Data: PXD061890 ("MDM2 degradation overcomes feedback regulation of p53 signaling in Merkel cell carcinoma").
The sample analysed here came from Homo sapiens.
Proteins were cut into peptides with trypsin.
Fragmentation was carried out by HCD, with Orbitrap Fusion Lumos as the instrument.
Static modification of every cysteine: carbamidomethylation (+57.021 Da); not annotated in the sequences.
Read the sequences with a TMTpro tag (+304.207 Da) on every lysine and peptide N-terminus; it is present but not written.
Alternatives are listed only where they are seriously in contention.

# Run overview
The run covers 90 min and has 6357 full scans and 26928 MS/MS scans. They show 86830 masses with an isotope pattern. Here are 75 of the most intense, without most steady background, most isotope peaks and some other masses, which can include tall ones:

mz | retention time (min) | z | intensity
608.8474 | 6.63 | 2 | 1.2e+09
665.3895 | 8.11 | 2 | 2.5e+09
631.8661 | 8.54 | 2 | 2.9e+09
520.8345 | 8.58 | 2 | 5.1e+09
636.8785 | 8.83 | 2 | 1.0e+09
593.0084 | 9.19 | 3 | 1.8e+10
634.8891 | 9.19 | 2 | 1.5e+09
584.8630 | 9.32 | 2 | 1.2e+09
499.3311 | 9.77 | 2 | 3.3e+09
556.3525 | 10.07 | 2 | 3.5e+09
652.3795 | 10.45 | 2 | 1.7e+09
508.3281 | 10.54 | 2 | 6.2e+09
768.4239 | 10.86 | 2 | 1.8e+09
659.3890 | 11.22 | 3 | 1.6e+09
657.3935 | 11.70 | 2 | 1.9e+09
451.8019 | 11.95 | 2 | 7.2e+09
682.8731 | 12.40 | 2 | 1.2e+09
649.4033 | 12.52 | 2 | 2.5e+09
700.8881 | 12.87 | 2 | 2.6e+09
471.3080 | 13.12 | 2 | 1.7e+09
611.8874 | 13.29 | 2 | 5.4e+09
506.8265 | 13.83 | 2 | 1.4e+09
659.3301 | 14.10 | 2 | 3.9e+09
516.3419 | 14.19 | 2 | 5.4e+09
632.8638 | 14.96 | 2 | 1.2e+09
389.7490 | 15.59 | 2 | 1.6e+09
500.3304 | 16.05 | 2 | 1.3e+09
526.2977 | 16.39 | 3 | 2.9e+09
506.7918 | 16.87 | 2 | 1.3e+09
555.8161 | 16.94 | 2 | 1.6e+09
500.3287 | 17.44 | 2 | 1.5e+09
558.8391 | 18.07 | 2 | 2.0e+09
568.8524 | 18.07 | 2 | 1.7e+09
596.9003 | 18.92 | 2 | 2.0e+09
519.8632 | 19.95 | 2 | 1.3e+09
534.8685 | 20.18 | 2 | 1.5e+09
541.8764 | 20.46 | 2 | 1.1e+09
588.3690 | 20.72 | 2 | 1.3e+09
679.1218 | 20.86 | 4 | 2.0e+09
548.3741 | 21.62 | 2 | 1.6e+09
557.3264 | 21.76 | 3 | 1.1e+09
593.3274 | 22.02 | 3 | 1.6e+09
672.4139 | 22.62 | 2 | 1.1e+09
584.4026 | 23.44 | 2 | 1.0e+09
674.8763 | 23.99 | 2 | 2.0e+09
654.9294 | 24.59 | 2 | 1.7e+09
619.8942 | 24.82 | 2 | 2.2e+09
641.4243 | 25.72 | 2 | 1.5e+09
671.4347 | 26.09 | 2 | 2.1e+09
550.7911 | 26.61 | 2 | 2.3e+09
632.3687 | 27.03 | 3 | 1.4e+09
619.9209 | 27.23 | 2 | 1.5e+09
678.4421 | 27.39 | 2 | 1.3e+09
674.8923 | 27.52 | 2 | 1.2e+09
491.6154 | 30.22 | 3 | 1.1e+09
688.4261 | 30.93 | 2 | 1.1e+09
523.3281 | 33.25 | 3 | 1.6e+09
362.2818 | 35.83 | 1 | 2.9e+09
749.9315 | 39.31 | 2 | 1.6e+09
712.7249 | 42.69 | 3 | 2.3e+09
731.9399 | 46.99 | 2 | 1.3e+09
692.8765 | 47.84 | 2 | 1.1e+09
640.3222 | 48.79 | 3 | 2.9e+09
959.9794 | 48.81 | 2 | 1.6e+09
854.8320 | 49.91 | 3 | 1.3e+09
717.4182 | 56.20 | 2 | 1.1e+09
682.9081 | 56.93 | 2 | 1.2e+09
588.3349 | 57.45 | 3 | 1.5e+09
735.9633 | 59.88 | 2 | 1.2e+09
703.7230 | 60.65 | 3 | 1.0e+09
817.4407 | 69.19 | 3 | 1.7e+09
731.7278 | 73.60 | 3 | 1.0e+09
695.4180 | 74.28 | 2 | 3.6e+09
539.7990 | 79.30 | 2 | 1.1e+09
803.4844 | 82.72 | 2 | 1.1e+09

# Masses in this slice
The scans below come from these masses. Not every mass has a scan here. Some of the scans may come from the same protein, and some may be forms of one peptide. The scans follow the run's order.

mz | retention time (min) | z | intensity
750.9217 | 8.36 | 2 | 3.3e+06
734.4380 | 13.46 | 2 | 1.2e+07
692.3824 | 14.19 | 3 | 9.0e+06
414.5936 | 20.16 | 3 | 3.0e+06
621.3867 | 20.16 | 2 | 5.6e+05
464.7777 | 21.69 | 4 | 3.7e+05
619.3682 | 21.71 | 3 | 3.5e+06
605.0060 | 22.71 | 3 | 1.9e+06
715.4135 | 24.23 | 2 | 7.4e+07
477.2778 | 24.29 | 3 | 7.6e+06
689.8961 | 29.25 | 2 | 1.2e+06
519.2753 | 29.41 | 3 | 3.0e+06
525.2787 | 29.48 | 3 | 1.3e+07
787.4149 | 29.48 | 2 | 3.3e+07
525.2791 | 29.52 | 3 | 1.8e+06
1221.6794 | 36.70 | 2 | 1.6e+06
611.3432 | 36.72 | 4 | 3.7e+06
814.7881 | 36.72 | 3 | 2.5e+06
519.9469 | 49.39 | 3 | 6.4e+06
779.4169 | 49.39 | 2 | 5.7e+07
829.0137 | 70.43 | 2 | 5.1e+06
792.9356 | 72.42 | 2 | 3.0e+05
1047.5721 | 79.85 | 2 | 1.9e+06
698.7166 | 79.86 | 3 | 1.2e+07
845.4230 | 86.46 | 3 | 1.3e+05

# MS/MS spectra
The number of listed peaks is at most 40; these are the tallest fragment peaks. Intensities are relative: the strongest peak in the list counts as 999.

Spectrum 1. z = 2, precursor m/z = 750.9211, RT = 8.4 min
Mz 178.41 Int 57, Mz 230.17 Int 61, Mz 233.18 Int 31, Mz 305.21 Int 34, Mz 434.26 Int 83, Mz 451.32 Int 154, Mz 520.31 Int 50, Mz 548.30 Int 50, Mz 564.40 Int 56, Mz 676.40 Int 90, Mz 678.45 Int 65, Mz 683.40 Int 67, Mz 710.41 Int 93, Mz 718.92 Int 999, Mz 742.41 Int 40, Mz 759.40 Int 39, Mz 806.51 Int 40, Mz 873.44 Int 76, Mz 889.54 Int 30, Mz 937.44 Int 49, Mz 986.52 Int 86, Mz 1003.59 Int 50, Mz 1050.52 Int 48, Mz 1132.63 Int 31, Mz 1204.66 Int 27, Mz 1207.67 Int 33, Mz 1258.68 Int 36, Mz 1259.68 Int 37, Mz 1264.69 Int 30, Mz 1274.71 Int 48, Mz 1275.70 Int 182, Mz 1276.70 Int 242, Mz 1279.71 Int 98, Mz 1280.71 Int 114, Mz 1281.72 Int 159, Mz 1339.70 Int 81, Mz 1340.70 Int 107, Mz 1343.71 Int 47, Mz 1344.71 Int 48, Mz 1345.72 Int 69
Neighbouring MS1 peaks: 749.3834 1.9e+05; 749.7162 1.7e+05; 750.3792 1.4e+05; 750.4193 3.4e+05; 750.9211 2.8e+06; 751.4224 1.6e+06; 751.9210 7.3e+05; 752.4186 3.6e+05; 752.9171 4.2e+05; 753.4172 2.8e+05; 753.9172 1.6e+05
Best hit: ENM[Oxidation]QNIK
Certainty: secure
Peak annotations: 451.32 [y1] | 564.40 [y2] | 678.45 [y3] | 806.51 [y4] | 434.26 [b1] | 548.30 [b2] | 937.44 [b5] | 1050.52 [b6] | 889.54 [y5-CH4SO] | 1003.59 [y6-CH4SO] | 759.40 [b4-CH4SO] | 873.44 [b5-CH4SO] | 986.52 [b6-CH4SO] | 520.31 [a2] | 718.92 [p-CH4SO²⁺] | 742.41 [p-NH3²⁺] | 305.21 [whole tag]

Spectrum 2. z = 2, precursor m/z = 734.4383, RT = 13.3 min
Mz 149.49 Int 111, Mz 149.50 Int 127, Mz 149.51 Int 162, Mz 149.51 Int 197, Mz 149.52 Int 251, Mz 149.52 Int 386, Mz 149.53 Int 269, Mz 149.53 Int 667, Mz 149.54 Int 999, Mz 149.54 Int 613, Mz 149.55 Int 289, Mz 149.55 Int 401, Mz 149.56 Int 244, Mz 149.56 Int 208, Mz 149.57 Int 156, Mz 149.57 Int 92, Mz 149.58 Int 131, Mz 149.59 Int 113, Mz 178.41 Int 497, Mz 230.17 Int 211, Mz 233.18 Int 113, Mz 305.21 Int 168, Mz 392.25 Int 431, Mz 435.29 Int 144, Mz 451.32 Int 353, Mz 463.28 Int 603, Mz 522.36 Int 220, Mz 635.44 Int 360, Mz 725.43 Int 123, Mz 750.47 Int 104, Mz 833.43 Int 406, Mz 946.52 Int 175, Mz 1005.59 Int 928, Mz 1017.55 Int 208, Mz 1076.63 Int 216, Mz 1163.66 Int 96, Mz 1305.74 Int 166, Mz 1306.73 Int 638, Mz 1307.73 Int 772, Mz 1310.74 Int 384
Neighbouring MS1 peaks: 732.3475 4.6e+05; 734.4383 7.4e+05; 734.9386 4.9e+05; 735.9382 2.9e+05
Best hit: SAPGTDLAK
Certainty: secure
Peak annotations: 451.32 [y1] | 522.36 [y2] | 635.44 [y3] | 750.47 [y4] | 1005.59 [y7] | 1076.63 [y8] | 392.25 [b1] | 463.28 [b2] | 833.43 [b6] | 946.52 [b7] | 1017.55 [b8] | 435.29 [a2] | 725.43 [p-H2O²⁺] | 305.21 [whole tag]

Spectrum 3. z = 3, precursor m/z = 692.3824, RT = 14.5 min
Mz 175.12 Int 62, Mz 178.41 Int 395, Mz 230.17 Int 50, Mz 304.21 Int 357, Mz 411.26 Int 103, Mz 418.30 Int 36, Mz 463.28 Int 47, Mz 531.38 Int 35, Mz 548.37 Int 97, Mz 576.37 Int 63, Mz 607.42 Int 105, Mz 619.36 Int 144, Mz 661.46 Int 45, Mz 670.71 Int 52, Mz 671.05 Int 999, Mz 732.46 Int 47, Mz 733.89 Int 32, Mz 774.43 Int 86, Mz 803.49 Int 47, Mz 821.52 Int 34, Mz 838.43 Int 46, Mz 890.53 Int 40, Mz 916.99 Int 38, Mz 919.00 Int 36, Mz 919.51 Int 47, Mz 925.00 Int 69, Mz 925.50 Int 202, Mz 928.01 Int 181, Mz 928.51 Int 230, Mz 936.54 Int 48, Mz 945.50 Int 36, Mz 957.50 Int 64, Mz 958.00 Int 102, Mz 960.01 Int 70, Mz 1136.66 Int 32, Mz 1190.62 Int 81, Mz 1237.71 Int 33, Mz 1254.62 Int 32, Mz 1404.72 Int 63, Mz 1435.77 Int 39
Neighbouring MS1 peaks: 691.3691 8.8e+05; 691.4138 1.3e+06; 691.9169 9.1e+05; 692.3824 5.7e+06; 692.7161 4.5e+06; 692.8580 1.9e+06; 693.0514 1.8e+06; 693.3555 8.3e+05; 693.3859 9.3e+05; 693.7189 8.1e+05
Best hit: GTIM[Oxidation]DTTVDVDKR
Certainty: secure
Peak annotations: 175.12 [y1] | 607.42 [y2] | 304.21 [y2²⁺] | 821.52 [y4] | 411.26 [y4²⁺] | 936.54 [y5] | 1136.66 [y7] | 1237.71 [y8] | 619.36 [y8²⁺] | 463.28 [b2] | 576.37 [b3] | 838.43 [b5] | 1254.62 [b9] | 1435.77 [y10-CH4SO] | 774.43 [b5-CH4SO] | 1190.62 [b9-CH4SO] | 1404.72 [b11-CH4SO] | 548.37 [a3] | 671.05 [p-CH4SO³⁺]

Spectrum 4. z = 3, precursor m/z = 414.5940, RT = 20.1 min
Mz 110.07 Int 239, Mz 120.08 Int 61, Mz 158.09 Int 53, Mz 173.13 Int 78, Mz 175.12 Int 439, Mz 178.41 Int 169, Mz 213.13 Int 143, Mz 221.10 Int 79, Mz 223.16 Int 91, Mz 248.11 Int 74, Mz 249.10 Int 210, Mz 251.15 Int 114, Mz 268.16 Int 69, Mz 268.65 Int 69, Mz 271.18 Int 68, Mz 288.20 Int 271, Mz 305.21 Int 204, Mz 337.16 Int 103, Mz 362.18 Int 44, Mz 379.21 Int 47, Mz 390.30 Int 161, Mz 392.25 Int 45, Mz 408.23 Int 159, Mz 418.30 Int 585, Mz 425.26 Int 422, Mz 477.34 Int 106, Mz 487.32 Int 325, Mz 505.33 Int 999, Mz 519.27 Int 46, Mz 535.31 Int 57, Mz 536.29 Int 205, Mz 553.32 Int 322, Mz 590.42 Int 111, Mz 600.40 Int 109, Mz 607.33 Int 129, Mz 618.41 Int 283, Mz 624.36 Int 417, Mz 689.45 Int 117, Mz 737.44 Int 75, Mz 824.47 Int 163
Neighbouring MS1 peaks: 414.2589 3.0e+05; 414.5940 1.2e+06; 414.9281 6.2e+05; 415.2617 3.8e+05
Best hit: LSLAQHLR
Certainty: secure
Peak annotations: 175.12 [y1] | 288.20 [y2] | 425.26 [y3] | 213.13 [y3²⁺] | 553.32 [y4] | 624.36 [y5] | 737.44 [y6] | 824.47 [y7] | 418.30 [b1] | 505.33 [b2] | 618.41 [b3] | 689.45 [b4] | 158.09 [y1-NH3] | 271.18 [y2-NH3] | 408.23 [y3-NH3] | 535.31 [y4-H2O] | 536.29 [y4-NH3] | 268.65 [y4-NH3²⁺] | 607.33 [y5-NH3] | 487.32 [b2-H2O] | 600.40 [b3-H2O] | 390.30 [a1] | 477.34 [a2] | 590.42 [a3] | 223.16 [internal HL-CO] | 251.15 [internal HL] | 337.16 [internal AQH] | 379.21 [internal QHL] | 110.07 [Imm-H] | 305.21 [whole tag]

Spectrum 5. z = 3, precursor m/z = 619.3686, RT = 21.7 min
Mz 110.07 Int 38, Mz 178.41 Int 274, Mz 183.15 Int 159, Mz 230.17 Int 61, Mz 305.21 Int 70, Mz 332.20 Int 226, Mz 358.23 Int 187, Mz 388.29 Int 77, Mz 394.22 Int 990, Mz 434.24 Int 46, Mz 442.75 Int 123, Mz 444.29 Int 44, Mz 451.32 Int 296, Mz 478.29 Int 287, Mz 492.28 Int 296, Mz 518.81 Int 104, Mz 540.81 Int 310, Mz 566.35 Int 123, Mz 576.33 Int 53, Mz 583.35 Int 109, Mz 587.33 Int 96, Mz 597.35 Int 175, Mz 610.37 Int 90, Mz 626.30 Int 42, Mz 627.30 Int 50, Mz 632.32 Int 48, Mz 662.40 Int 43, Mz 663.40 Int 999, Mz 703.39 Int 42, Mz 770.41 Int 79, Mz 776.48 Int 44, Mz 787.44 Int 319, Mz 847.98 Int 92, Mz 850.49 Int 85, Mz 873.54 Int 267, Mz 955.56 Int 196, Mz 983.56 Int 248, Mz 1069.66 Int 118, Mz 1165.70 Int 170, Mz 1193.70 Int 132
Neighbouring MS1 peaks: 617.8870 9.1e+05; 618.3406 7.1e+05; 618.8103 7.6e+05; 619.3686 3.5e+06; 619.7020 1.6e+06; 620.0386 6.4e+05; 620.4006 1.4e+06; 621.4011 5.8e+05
Best hit: RPNDPVPIPDK
Certainty: secure
Peak annotations: 451.32 [y1] | 566.35 [y2] | 663.40 [y3] | 332.20 [y3²⁺] | 776.48 [y4] | 873.54 [y5] | 1069.66 [y7] | 787.44 [b4] | 394.22 [b4²⁺] | 442.75 [b5²⁺] | 983.56 [b6] | 492.28 [b6²⁺] | 540.81 [b7²⁺] | 1193.70 [b8] | 597.35 [b8²⁺] | 703.39 [b10²⁺] | 770.41 [b4-NH3] | 434.24 [b5-NH3²⁺] | 955.56 [a6] | 1165.70 [a8] | 305.21 [whole tag]

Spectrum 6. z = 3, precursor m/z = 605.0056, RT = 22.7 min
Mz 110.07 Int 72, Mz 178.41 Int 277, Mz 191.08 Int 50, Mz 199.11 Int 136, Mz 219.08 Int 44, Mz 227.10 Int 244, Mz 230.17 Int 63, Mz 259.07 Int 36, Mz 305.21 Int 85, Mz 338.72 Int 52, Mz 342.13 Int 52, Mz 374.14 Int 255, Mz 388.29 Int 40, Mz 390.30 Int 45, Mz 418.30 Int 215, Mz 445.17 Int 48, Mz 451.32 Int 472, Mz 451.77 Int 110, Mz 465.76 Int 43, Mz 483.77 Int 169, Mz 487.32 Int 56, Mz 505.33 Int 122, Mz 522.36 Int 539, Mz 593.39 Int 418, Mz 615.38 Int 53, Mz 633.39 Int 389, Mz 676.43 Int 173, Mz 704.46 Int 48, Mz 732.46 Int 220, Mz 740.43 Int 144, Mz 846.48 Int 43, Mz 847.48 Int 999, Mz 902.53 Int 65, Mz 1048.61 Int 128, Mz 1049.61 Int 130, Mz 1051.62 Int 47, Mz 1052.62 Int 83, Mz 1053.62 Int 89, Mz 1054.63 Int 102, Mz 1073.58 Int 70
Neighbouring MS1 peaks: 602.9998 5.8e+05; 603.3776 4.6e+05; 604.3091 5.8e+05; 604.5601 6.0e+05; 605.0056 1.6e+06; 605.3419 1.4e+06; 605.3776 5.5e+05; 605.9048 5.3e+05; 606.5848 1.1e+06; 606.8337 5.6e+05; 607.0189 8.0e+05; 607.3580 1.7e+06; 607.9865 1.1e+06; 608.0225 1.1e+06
Best hit: LSQVDPEM[Oxidation]AAK
Certainty: secure
Peak annotations: 451.32 [y1] | 522.36 [y2] | 593.39 [y3] | 740.43 [y4] | 483.77 [y6²⁺] | 418.30 [b1] | 505.33 [b2] | 633.39 [b3] | 732.46 [b4] | 847.48 [b5] | 1073.58 [b7] | 676.43 [y4-CH4SO] | 902.53 [y6-CH4SO] | 451.77 [y6-CH4SO²⁺] | 487.32 [b2-H2O] | 615.38 [b3-H2O] | 390.30 [a1] | 704.46 [a4] | 191.08 [internal M[Oxidation]A-CO] | 199.11 [internal PE-CO] | 219.08 [internal M[Oxidation]A] | 227.10 [internal PE] | 342.13 [internal DPE] | 374.14 [internal PEM[Oxidation]] | 445.17 [internal PEM[Oxidation]A] | 305.21 [whole tag]

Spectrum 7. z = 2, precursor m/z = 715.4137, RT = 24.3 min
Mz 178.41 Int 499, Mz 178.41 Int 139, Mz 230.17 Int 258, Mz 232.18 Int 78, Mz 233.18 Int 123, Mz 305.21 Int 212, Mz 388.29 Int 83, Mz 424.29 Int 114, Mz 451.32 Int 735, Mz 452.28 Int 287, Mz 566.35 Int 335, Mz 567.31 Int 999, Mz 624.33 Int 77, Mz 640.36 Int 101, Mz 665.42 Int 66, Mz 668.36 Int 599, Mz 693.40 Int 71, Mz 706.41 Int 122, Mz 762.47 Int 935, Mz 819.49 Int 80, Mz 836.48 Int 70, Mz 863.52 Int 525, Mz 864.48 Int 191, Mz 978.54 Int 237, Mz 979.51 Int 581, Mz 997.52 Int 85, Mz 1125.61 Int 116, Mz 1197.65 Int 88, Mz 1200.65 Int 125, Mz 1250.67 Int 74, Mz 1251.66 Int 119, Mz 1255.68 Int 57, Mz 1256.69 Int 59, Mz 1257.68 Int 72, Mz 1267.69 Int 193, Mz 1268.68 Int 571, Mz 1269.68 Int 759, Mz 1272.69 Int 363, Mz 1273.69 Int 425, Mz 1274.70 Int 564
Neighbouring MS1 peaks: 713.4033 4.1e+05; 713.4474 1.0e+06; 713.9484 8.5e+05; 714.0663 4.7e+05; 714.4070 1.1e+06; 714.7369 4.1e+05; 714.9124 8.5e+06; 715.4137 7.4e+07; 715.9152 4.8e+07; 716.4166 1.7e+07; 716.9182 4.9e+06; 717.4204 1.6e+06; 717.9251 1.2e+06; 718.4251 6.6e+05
Best hit: FDTPVDK
Certainty: secure
Peak annotations: 451.32 [y1] | 566.35 [y2] | 665.42 [y3] | 762.47 [y4] | 863.52 [y5] | 978.54 [y6] | 452.28 [b1] | 567.31 [b2] | 668.36 [b3] | 864.48 [b5] | 979.51 [b6] | 424.29 [a1] | 640.36 [a3] | 836.48 [a5] | 706.41 [p-H2O²⁺] | 305.21 [whole tag]

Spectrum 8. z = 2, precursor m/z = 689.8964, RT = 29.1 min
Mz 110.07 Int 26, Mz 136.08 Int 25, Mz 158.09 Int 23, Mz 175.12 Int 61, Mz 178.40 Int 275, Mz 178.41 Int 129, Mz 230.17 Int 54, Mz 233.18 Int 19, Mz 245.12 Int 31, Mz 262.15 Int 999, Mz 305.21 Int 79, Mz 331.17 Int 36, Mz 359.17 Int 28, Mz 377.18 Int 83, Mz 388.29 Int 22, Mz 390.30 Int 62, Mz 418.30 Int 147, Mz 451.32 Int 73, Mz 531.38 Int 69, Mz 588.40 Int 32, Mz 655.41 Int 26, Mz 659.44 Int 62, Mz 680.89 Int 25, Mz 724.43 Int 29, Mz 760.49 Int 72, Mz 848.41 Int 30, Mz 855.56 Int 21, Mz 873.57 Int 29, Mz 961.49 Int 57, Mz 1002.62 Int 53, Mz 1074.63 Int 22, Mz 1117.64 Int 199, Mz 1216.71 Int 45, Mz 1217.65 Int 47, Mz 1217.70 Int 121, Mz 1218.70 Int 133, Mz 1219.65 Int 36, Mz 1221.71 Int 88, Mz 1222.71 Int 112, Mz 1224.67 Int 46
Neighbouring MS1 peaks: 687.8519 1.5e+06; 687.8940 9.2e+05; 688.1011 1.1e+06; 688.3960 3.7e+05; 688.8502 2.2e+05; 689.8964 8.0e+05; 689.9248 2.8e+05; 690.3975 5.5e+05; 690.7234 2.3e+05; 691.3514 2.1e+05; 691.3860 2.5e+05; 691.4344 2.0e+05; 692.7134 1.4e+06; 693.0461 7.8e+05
Best hit: ILGATIEN[Deamidated]SR
Certainty: secure
Peak annotations: 175.12 [y1] | 262.15 [y2] | 377.18 [y3] | 848.41 [y8] | 961.49 [y9] | 418.30 [b1] | 531.38 [b2] | 588.40 [b3] | 659.44 [b4] | 760.49 [b5] | 873.57 [b6] | 1002.62 [b7] | 1117.64 [b8] | 158.09 [y1-NH3] | 245.12 [y2-NH3] | 359.17 [y3-H2O] | 855.56 [b6-H2O] | 390.30 [a1] | 680.89 [p-H2O²⁺] | 305.21 [whole tag]

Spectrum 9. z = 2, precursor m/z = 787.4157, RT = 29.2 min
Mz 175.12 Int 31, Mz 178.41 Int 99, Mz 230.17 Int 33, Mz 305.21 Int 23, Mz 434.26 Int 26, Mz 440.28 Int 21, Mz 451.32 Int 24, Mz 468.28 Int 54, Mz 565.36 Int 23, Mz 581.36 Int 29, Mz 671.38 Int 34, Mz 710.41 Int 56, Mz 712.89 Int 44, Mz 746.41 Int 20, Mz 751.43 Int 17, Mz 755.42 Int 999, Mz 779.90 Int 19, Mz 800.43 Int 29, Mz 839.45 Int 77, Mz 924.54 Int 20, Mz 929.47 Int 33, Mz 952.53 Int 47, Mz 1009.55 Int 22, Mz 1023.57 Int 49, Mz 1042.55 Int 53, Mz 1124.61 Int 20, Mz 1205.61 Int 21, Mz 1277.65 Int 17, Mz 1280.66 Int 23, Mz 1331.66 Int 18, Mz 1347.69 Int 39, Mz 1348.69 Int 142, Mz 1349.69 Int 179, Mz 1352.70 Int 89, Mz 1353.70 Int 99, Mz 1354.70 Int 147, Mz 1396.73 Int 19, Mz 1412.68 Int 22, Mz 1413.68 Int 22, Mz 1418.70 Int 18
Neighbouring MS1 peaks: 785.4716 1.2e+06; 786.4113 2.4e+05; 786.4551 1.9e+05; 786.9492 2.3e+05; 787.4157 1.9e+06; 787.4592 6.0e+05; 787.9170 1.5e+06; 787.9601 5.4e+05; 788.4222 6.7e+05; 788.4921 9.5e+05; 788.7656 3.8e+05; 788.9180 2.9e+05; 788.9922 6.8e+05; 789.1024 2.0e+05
Best hit: YLEEIATQM[Oxidation]R
Certainty: probable
Peak annotations: 175.12 [y1] | 468.28 [b1] | 581.36 [b2] | 710.41 [b3] | 839.45 [b4] | 952.53 [b5] | 1023.57 [b6] | 1124.61 [b7] | 671.38 [y6-CH4SO] | 800.43 [y7-CH4SO] | 929.47 [y8-CH4SO] | 1042.55 [y9-CH4SO] | 440.28 [a1] | 924.54 [a5] | 755.42 [p-CH4SO²⁺] | 305.21 [whole tag]

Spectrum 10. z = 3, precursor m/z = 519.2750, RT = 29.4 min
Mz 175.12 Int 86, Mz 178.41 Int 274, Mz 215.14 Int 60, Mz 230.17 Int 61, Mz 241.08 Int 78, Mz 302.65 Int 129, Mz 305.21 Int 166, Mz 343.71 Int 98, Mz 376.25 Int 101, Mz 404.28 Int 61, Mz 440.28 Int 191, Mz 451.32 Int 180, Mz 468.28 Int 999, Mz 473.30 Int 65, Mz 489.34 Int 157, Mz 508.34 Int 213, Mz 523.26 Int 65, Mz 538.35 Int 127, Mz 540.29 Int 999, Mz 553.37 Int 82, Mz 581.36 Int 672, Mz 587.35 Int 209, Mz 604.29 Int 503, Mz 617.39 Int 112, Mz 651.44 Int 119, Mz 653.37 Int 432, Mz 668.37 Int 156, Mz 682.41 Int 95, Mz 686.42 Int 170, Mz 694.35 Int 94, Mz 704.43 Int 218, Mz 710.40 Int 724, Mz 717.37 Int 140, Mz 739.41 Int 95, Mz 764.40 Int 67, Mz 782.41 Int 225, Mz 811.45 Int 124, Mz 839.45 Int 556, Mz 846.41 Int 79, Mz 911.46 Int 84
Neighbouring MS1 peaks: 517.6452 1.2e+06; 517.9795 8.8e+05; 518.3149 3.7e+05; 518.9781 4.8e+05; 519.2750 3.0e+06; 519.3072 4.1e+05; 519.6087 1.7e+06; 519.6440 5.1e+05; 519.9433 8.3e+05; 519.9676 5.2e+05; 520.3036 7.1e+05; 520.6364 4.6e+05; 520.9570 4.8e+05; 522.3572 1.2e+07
Compared with scan 9, this peptide measures about 18.01 Da lighter. The peaks in common include that scan's b1, b2, b3, b4 and y1.
Best hit: YLEEIAT[Dehydrated]QM[Oxidation]R
Certainty: probable
Peak annotations: 175.12 [y1] | 604.29 [y5] | 302.65 [y5²⁺] | 717.37 [y6] | 846.41 [y7] | 468.28 [b1] | 581.36 [b2] | 710.40 [b3] | 839.45 [b4] | 540.29 [y5-CH4SO] | 653.37 [y6-CH4SO] | 782.41 [y7-CH4SO] | 911.46 [y8-CH4SO] | 440.28 [a1] | 553.37 [a2] | 682.41 [a3] | 811.45 [a4] | 305.21 [whole tag]

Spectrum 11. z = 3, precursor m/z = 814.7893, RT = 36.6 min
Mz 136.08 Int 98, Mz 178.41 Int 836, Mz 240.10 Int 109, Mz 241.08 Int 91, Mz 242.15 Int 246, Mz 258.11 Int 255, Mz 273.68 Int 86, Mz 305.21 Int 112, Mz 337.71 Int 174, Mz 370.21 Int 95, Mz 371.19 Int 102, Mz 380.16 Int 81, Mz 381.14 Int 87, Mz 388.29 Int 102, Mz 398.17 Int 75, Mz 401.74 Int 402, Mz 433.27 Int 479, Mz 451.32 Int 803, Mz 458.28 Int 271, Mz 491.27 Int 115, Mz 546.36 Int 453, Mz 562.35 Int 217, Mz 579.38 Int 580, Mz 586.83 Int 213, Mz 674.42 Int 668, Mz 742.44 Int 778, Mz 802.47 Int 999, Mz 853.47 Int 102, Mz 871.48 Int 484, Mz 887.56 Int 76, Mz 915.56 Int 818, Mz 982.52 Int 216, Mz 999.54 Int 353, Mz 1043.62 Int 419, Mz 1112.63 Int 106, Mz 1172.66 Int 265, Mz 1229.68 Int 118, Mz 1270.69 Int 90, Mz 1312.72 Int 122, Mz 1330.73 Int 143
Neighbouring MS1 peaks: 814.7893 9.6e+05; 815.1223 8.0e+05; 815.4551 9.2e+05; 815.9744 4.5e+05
Best hit: QLQQLQEGTLQEYQK
Certainty: secure
Peak annotations: 451.32 [y1] | 579.38 [y2] | 742.44 [y3] | 871.48 [y4] | 999.54 [y5] | 1112.63 [y6] | 1270.69 [y8] | 433.27 [b1] | 546.36 [b2] | 674.42 [b3] | 802.47 [b4] | 915.56 [b5] | 1043.62 [b6] | 1172.66 [b7] | 1229.68 [b8] | 1330.73 [b9] | 562.35 [y2-NH3] | 853.47 [y4-H2O] | 982.52 [y5-NH3] | 491.27 [y5-H2O²⁺] | 1312.72 [b9-H2O] | 887.56 [a5] | 240.10 [internal QE-H2O] | 242.15 [internal LQ] | 258.11 [internal QE] | 370.21 [internal LQQ] | 371.19 [internal LQE] | 136.08 [Imm-Y] | 305.21 [whole tag]

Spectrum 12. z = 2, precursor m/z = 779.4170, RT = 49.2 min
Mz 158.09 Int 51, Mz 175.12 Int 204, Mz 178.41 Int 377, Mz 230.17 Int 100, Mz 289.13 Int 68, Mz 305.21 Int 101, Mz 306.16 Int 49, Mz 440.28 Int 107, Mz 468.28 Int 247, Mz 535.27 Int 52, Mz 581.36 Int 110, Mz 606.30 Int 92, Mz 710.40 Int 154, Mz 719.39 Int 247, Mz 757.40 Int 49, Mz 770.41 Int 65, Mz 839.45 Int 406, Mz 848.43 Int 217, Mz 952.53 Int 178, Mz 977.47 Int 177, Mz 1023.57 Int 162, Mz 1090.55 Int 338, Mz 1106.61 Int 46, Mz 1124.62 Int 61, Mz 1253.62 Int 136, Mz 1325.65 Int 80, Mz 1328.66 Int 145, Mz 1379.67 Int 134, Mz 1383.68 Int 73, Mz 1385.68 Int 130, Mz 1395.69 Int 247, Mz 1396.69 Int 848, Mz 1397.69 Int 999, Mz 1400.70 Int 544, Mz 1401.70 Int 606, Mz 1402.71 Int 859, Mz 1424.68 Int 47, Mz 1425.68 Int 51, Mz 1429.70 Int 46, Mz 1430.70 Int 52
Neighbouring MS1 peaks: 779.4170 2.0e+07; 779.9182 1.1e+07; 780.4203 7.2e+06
Against scan 9, this peptide measures about 16.00 Da lighter. The peaks in common include that scan's b1, b2, b3, b4, b5, b6, b7 and y1.
Best hit: YLEEIATQMR
Certainty: secure
Peak annotations: 175.12 [y1] | 306.16 [y2] | 535.27 [y4] | 606.30 [y5] | 719.39 [y6] | 848.43 [y7] | 977.47 [y8] | 1090.55 [y9] | 468.28 [b1] | 581.36 [b2] | 710.40 [b3] | 839.45 [b4] | 952.53 [b5] | 1023.57 [b6] | 1124.62 [b7] | 158.09 [y1-NH3] | 289.13 [y2-NH3] | 1106.61 [b7-H2O] | 440.28 [a1] | 770.41 [p-H2O²⁺] | 305.21 [whole tag]

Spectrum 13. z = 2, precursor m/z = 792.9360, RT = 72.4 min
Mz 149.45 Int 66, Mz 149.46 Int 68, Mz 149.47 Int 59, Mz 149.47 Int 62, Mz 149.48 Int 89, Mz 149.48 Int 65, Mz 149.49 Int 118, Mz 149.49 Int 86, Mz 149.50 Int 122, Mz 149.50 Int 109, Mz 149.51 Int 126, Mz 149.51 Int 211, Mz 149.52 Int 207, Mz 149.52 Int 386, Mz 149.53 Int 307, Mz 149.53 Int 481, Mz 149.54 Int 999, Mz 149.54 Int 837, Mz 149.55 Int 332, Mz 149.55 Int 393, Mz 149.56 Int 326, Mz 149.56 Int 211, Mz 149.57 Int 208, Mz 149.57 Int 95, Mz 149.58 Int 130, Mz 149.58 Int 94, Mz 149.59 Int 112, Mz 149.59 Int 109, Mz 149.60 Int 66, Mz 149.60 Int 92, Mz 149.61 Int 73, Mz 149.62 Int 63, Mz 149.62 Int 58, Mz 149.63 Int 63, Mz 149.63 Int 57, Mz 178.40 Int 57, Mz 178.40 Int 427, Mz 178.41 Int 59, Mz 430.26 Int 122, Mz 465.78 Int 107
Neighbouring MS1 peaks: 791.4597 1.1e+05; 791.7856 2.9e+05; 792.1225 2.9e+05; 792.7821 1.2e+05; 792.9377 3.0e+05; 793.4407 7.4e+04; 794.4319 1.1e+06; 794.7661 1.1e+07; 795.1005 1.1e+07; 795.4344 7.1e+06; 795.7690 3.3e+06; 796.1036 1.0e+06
Best hit: SPISVAAAAIYM[Oxidation]A
Certainty: uncertain
Peak annotations: no assignments

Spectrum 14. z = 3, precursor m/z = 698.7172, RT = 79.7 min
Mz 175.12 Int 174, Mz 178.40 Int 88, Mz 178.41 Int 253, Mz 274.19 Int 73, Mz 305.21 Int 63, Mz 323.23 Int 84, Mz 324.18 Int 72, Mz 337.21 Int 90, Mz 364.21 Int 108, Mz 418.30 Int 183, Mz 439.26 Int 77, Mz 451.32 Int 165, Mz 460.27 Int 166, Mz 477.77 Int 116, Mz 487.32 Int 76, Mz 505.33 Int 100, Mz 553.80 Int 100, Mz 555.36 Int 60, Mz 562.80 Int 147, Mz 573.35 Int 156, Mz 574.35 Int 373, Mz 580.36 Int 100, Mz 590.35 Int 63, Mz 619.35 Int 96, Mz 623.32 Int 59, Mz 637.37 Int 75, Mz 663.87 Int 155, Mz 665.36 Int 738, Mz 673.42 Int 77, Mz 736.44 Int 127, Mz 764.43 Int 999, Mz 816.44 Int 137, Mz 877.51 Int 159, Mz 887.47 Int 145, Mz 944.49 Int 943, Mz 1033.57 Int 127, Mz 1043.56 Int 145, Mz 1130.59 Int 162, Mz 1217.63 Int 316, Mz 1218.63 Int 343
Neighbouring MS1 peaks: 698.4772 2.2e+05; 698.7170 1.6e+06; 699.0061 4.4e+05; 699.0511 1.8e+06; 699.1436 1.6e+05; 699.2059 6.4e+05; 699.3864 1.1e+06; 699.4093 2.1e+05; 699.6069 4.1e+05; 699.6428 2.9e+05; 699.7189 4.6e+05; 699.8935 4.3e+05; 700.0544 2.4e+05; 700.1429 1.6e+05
Best hit: LSCVISSVGANEIWVR
Certainty: secure
Peak annotations: 175.12 [y1] | 274.19 [y2] | 460.27 [y3] | 573.35 [y4] | 816.44 [y6] | 887.47 [y7] | 944.49 [y8] | 1043.56 [y9] | 1130.59 [y10] | 1217.63 [y11] | 418.30 [b1] | 505.33 [b2] | 665.36 [b3] | 764.43 [b4] | 877.51 [b5] | 487.32 [b2-H2O] | 1033.57 [b7-H2O] | 637.37 [a3] | 736.44 [a4] | 305.21 [whole tag] | 1218.63 [y11 M+1]

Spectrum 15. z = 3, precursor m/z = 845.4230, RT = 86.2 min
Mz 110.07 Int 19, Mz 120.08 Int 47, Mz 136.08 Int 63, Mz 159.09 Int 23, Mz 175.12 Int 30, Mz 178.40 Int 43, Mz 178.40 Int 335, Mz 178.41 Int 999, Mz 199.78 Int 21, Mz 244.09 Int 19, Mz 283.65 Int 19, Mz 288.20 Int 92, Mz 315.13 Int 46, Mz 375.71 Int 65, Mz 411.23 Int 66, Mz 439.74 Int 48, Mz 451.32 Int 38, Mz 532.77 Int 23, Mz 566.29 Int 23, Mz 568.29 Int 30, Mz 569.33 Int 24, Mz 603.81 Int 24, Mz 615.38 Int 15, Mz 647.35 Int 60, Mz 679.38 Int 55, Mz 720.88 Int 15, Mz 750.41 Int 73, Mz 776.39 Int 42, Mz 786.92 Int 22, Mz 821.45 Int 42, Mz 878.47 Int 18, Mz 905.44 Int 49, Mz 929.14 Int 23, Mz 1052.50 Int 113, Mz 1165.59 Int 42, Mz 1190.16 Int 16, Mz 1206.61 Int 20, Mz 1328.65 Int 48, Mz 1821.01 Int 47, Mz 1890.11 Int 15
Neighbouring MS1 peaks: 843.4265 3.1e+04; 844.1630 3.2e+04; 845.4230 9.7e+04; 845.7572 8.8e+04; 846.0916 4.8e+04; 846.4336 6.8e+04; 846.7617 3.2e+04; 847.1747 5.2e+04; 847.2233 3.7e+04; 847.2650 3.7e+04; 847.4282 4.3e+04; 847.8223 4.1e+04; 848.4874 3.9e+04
Best hit: M[Oxidation]GGLAAGADAAYIFEEPFDIR
Certainty: secure
Peak annotations: 175.12 [y1] | 288.20 [y2] | 647.35 [y5] | 776.39 [y6] | 905.44 [y7] | 1052.50 [y8] | 1165.59 [y9] | 1328.65 [y10] | 566.29 [b3] | 679.38 [b4] | 750.41 [b5] | 821.45 [b6] | 878.47 [b7] | 1206.61 [b11] | 615.38 [b4-CH4SO] | 244.09 [internal GAD] | 315.13 [internal AGAD] | 120.08 [Imm-F] | 136.08 [Imm-Y]

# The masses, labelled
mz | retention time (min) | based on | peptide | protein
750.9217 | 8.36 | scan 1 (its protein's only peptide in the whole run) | ENM[Oxidation]QNIK | RIOK2 (rests on one peptide)
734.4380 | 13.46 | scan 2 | SAPGTDLAK | KRT19 (or a close relative)
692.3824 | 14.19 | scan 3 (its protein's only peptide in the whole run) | GTIM[Oxidation]DTTVDVDKR | DHRS7B (rests on one peptide)
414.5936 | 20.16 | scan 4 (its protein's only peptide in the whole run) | LSLAQHLR | POLRMT (rests on one peptide)
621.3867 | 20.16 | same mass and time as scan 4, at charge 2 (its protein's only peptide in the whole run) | LSLAQHLR | POLRMT (rests on one peptide)
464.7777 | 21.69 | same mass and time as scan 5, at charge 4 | RPNDPVPIPDK | SUDS3
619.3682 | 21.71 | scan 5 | RPNDPVPIPDK | SUDS3
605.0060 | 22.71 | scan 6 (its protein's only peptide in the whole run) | LSQVDPEM[Oxidation]AAK | TRIT1 (rests on one peptide)
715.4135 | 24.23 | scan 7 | FDTPVDK | GTF2B
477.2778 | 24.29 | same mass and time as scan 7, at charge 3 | FDTPVDK | GTF2B
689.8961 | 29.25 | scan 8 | ILGATIEN[Deamidated]SR | KRT19 (or a close relative)
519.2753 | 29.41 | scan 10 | YLEEIAT[Dehydrated]QM[Oxidation]R | PFKP
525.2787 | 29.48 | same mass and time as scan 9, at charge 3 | YLEEIATQM[Oxidation]R | PFKP
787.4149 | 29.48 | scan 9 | YLEEIATQM[Oxidation]R | PFKP
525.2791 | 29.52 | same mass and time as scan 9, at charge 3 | YLEEIATQM[Oxidation]R | PFKP
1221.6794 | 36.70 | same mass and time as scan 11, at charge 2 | QLQQLQEGTLQEYQK | SUDS3
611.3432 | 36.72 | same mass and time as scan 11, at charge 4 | QLQQLQEGTLQEYQK | SUDS3
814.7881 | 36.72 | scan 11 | QLQQLQEGTLQEYQK | SUDS3
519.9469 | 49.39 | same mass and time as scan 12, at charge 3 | YLEEIATQMR | PFKP
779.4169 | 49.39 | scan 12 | YLEEIATQMR | PFKP
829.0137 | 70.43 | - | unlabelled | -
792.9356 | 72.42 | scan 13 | SPISVAAAAIYM[Oxidation]A (uncertain) | GTF2B, if the peptide is right
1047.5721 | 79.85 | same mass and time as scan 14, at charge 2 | LSCVISSVGANEIWVR | SUDS3
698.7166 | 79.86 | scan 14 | LSCVISSVGANEIWVR | SUDS3
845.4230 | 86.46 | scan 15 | M[Oxidation]GGLAAGADAAYIFEEPFDIR | PFKP

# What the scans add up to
- Scans 2 and 8: 2 peptides of Keratin, type I cytoskeletal 19 (KRT19, P08727). These scans cover residues 141-150 and 239-247 of its 400 residues.
- Scans 5, 11 and 14: 3 peptides of Sin3 histone deacetylase corepressor complex component SDS3 (SUDS3, Q9H7L9). These scans cover residues 83-97, 188-198 and 285-300 of its 328 residues.
- Scans 9, 10, 12 and 15: 2 peptides of ATP-dependent 6-phosphofructokinase, platelet type (PFKP, Q01813). These scans cover residues 487-496 and 593-613 of its 784 residues.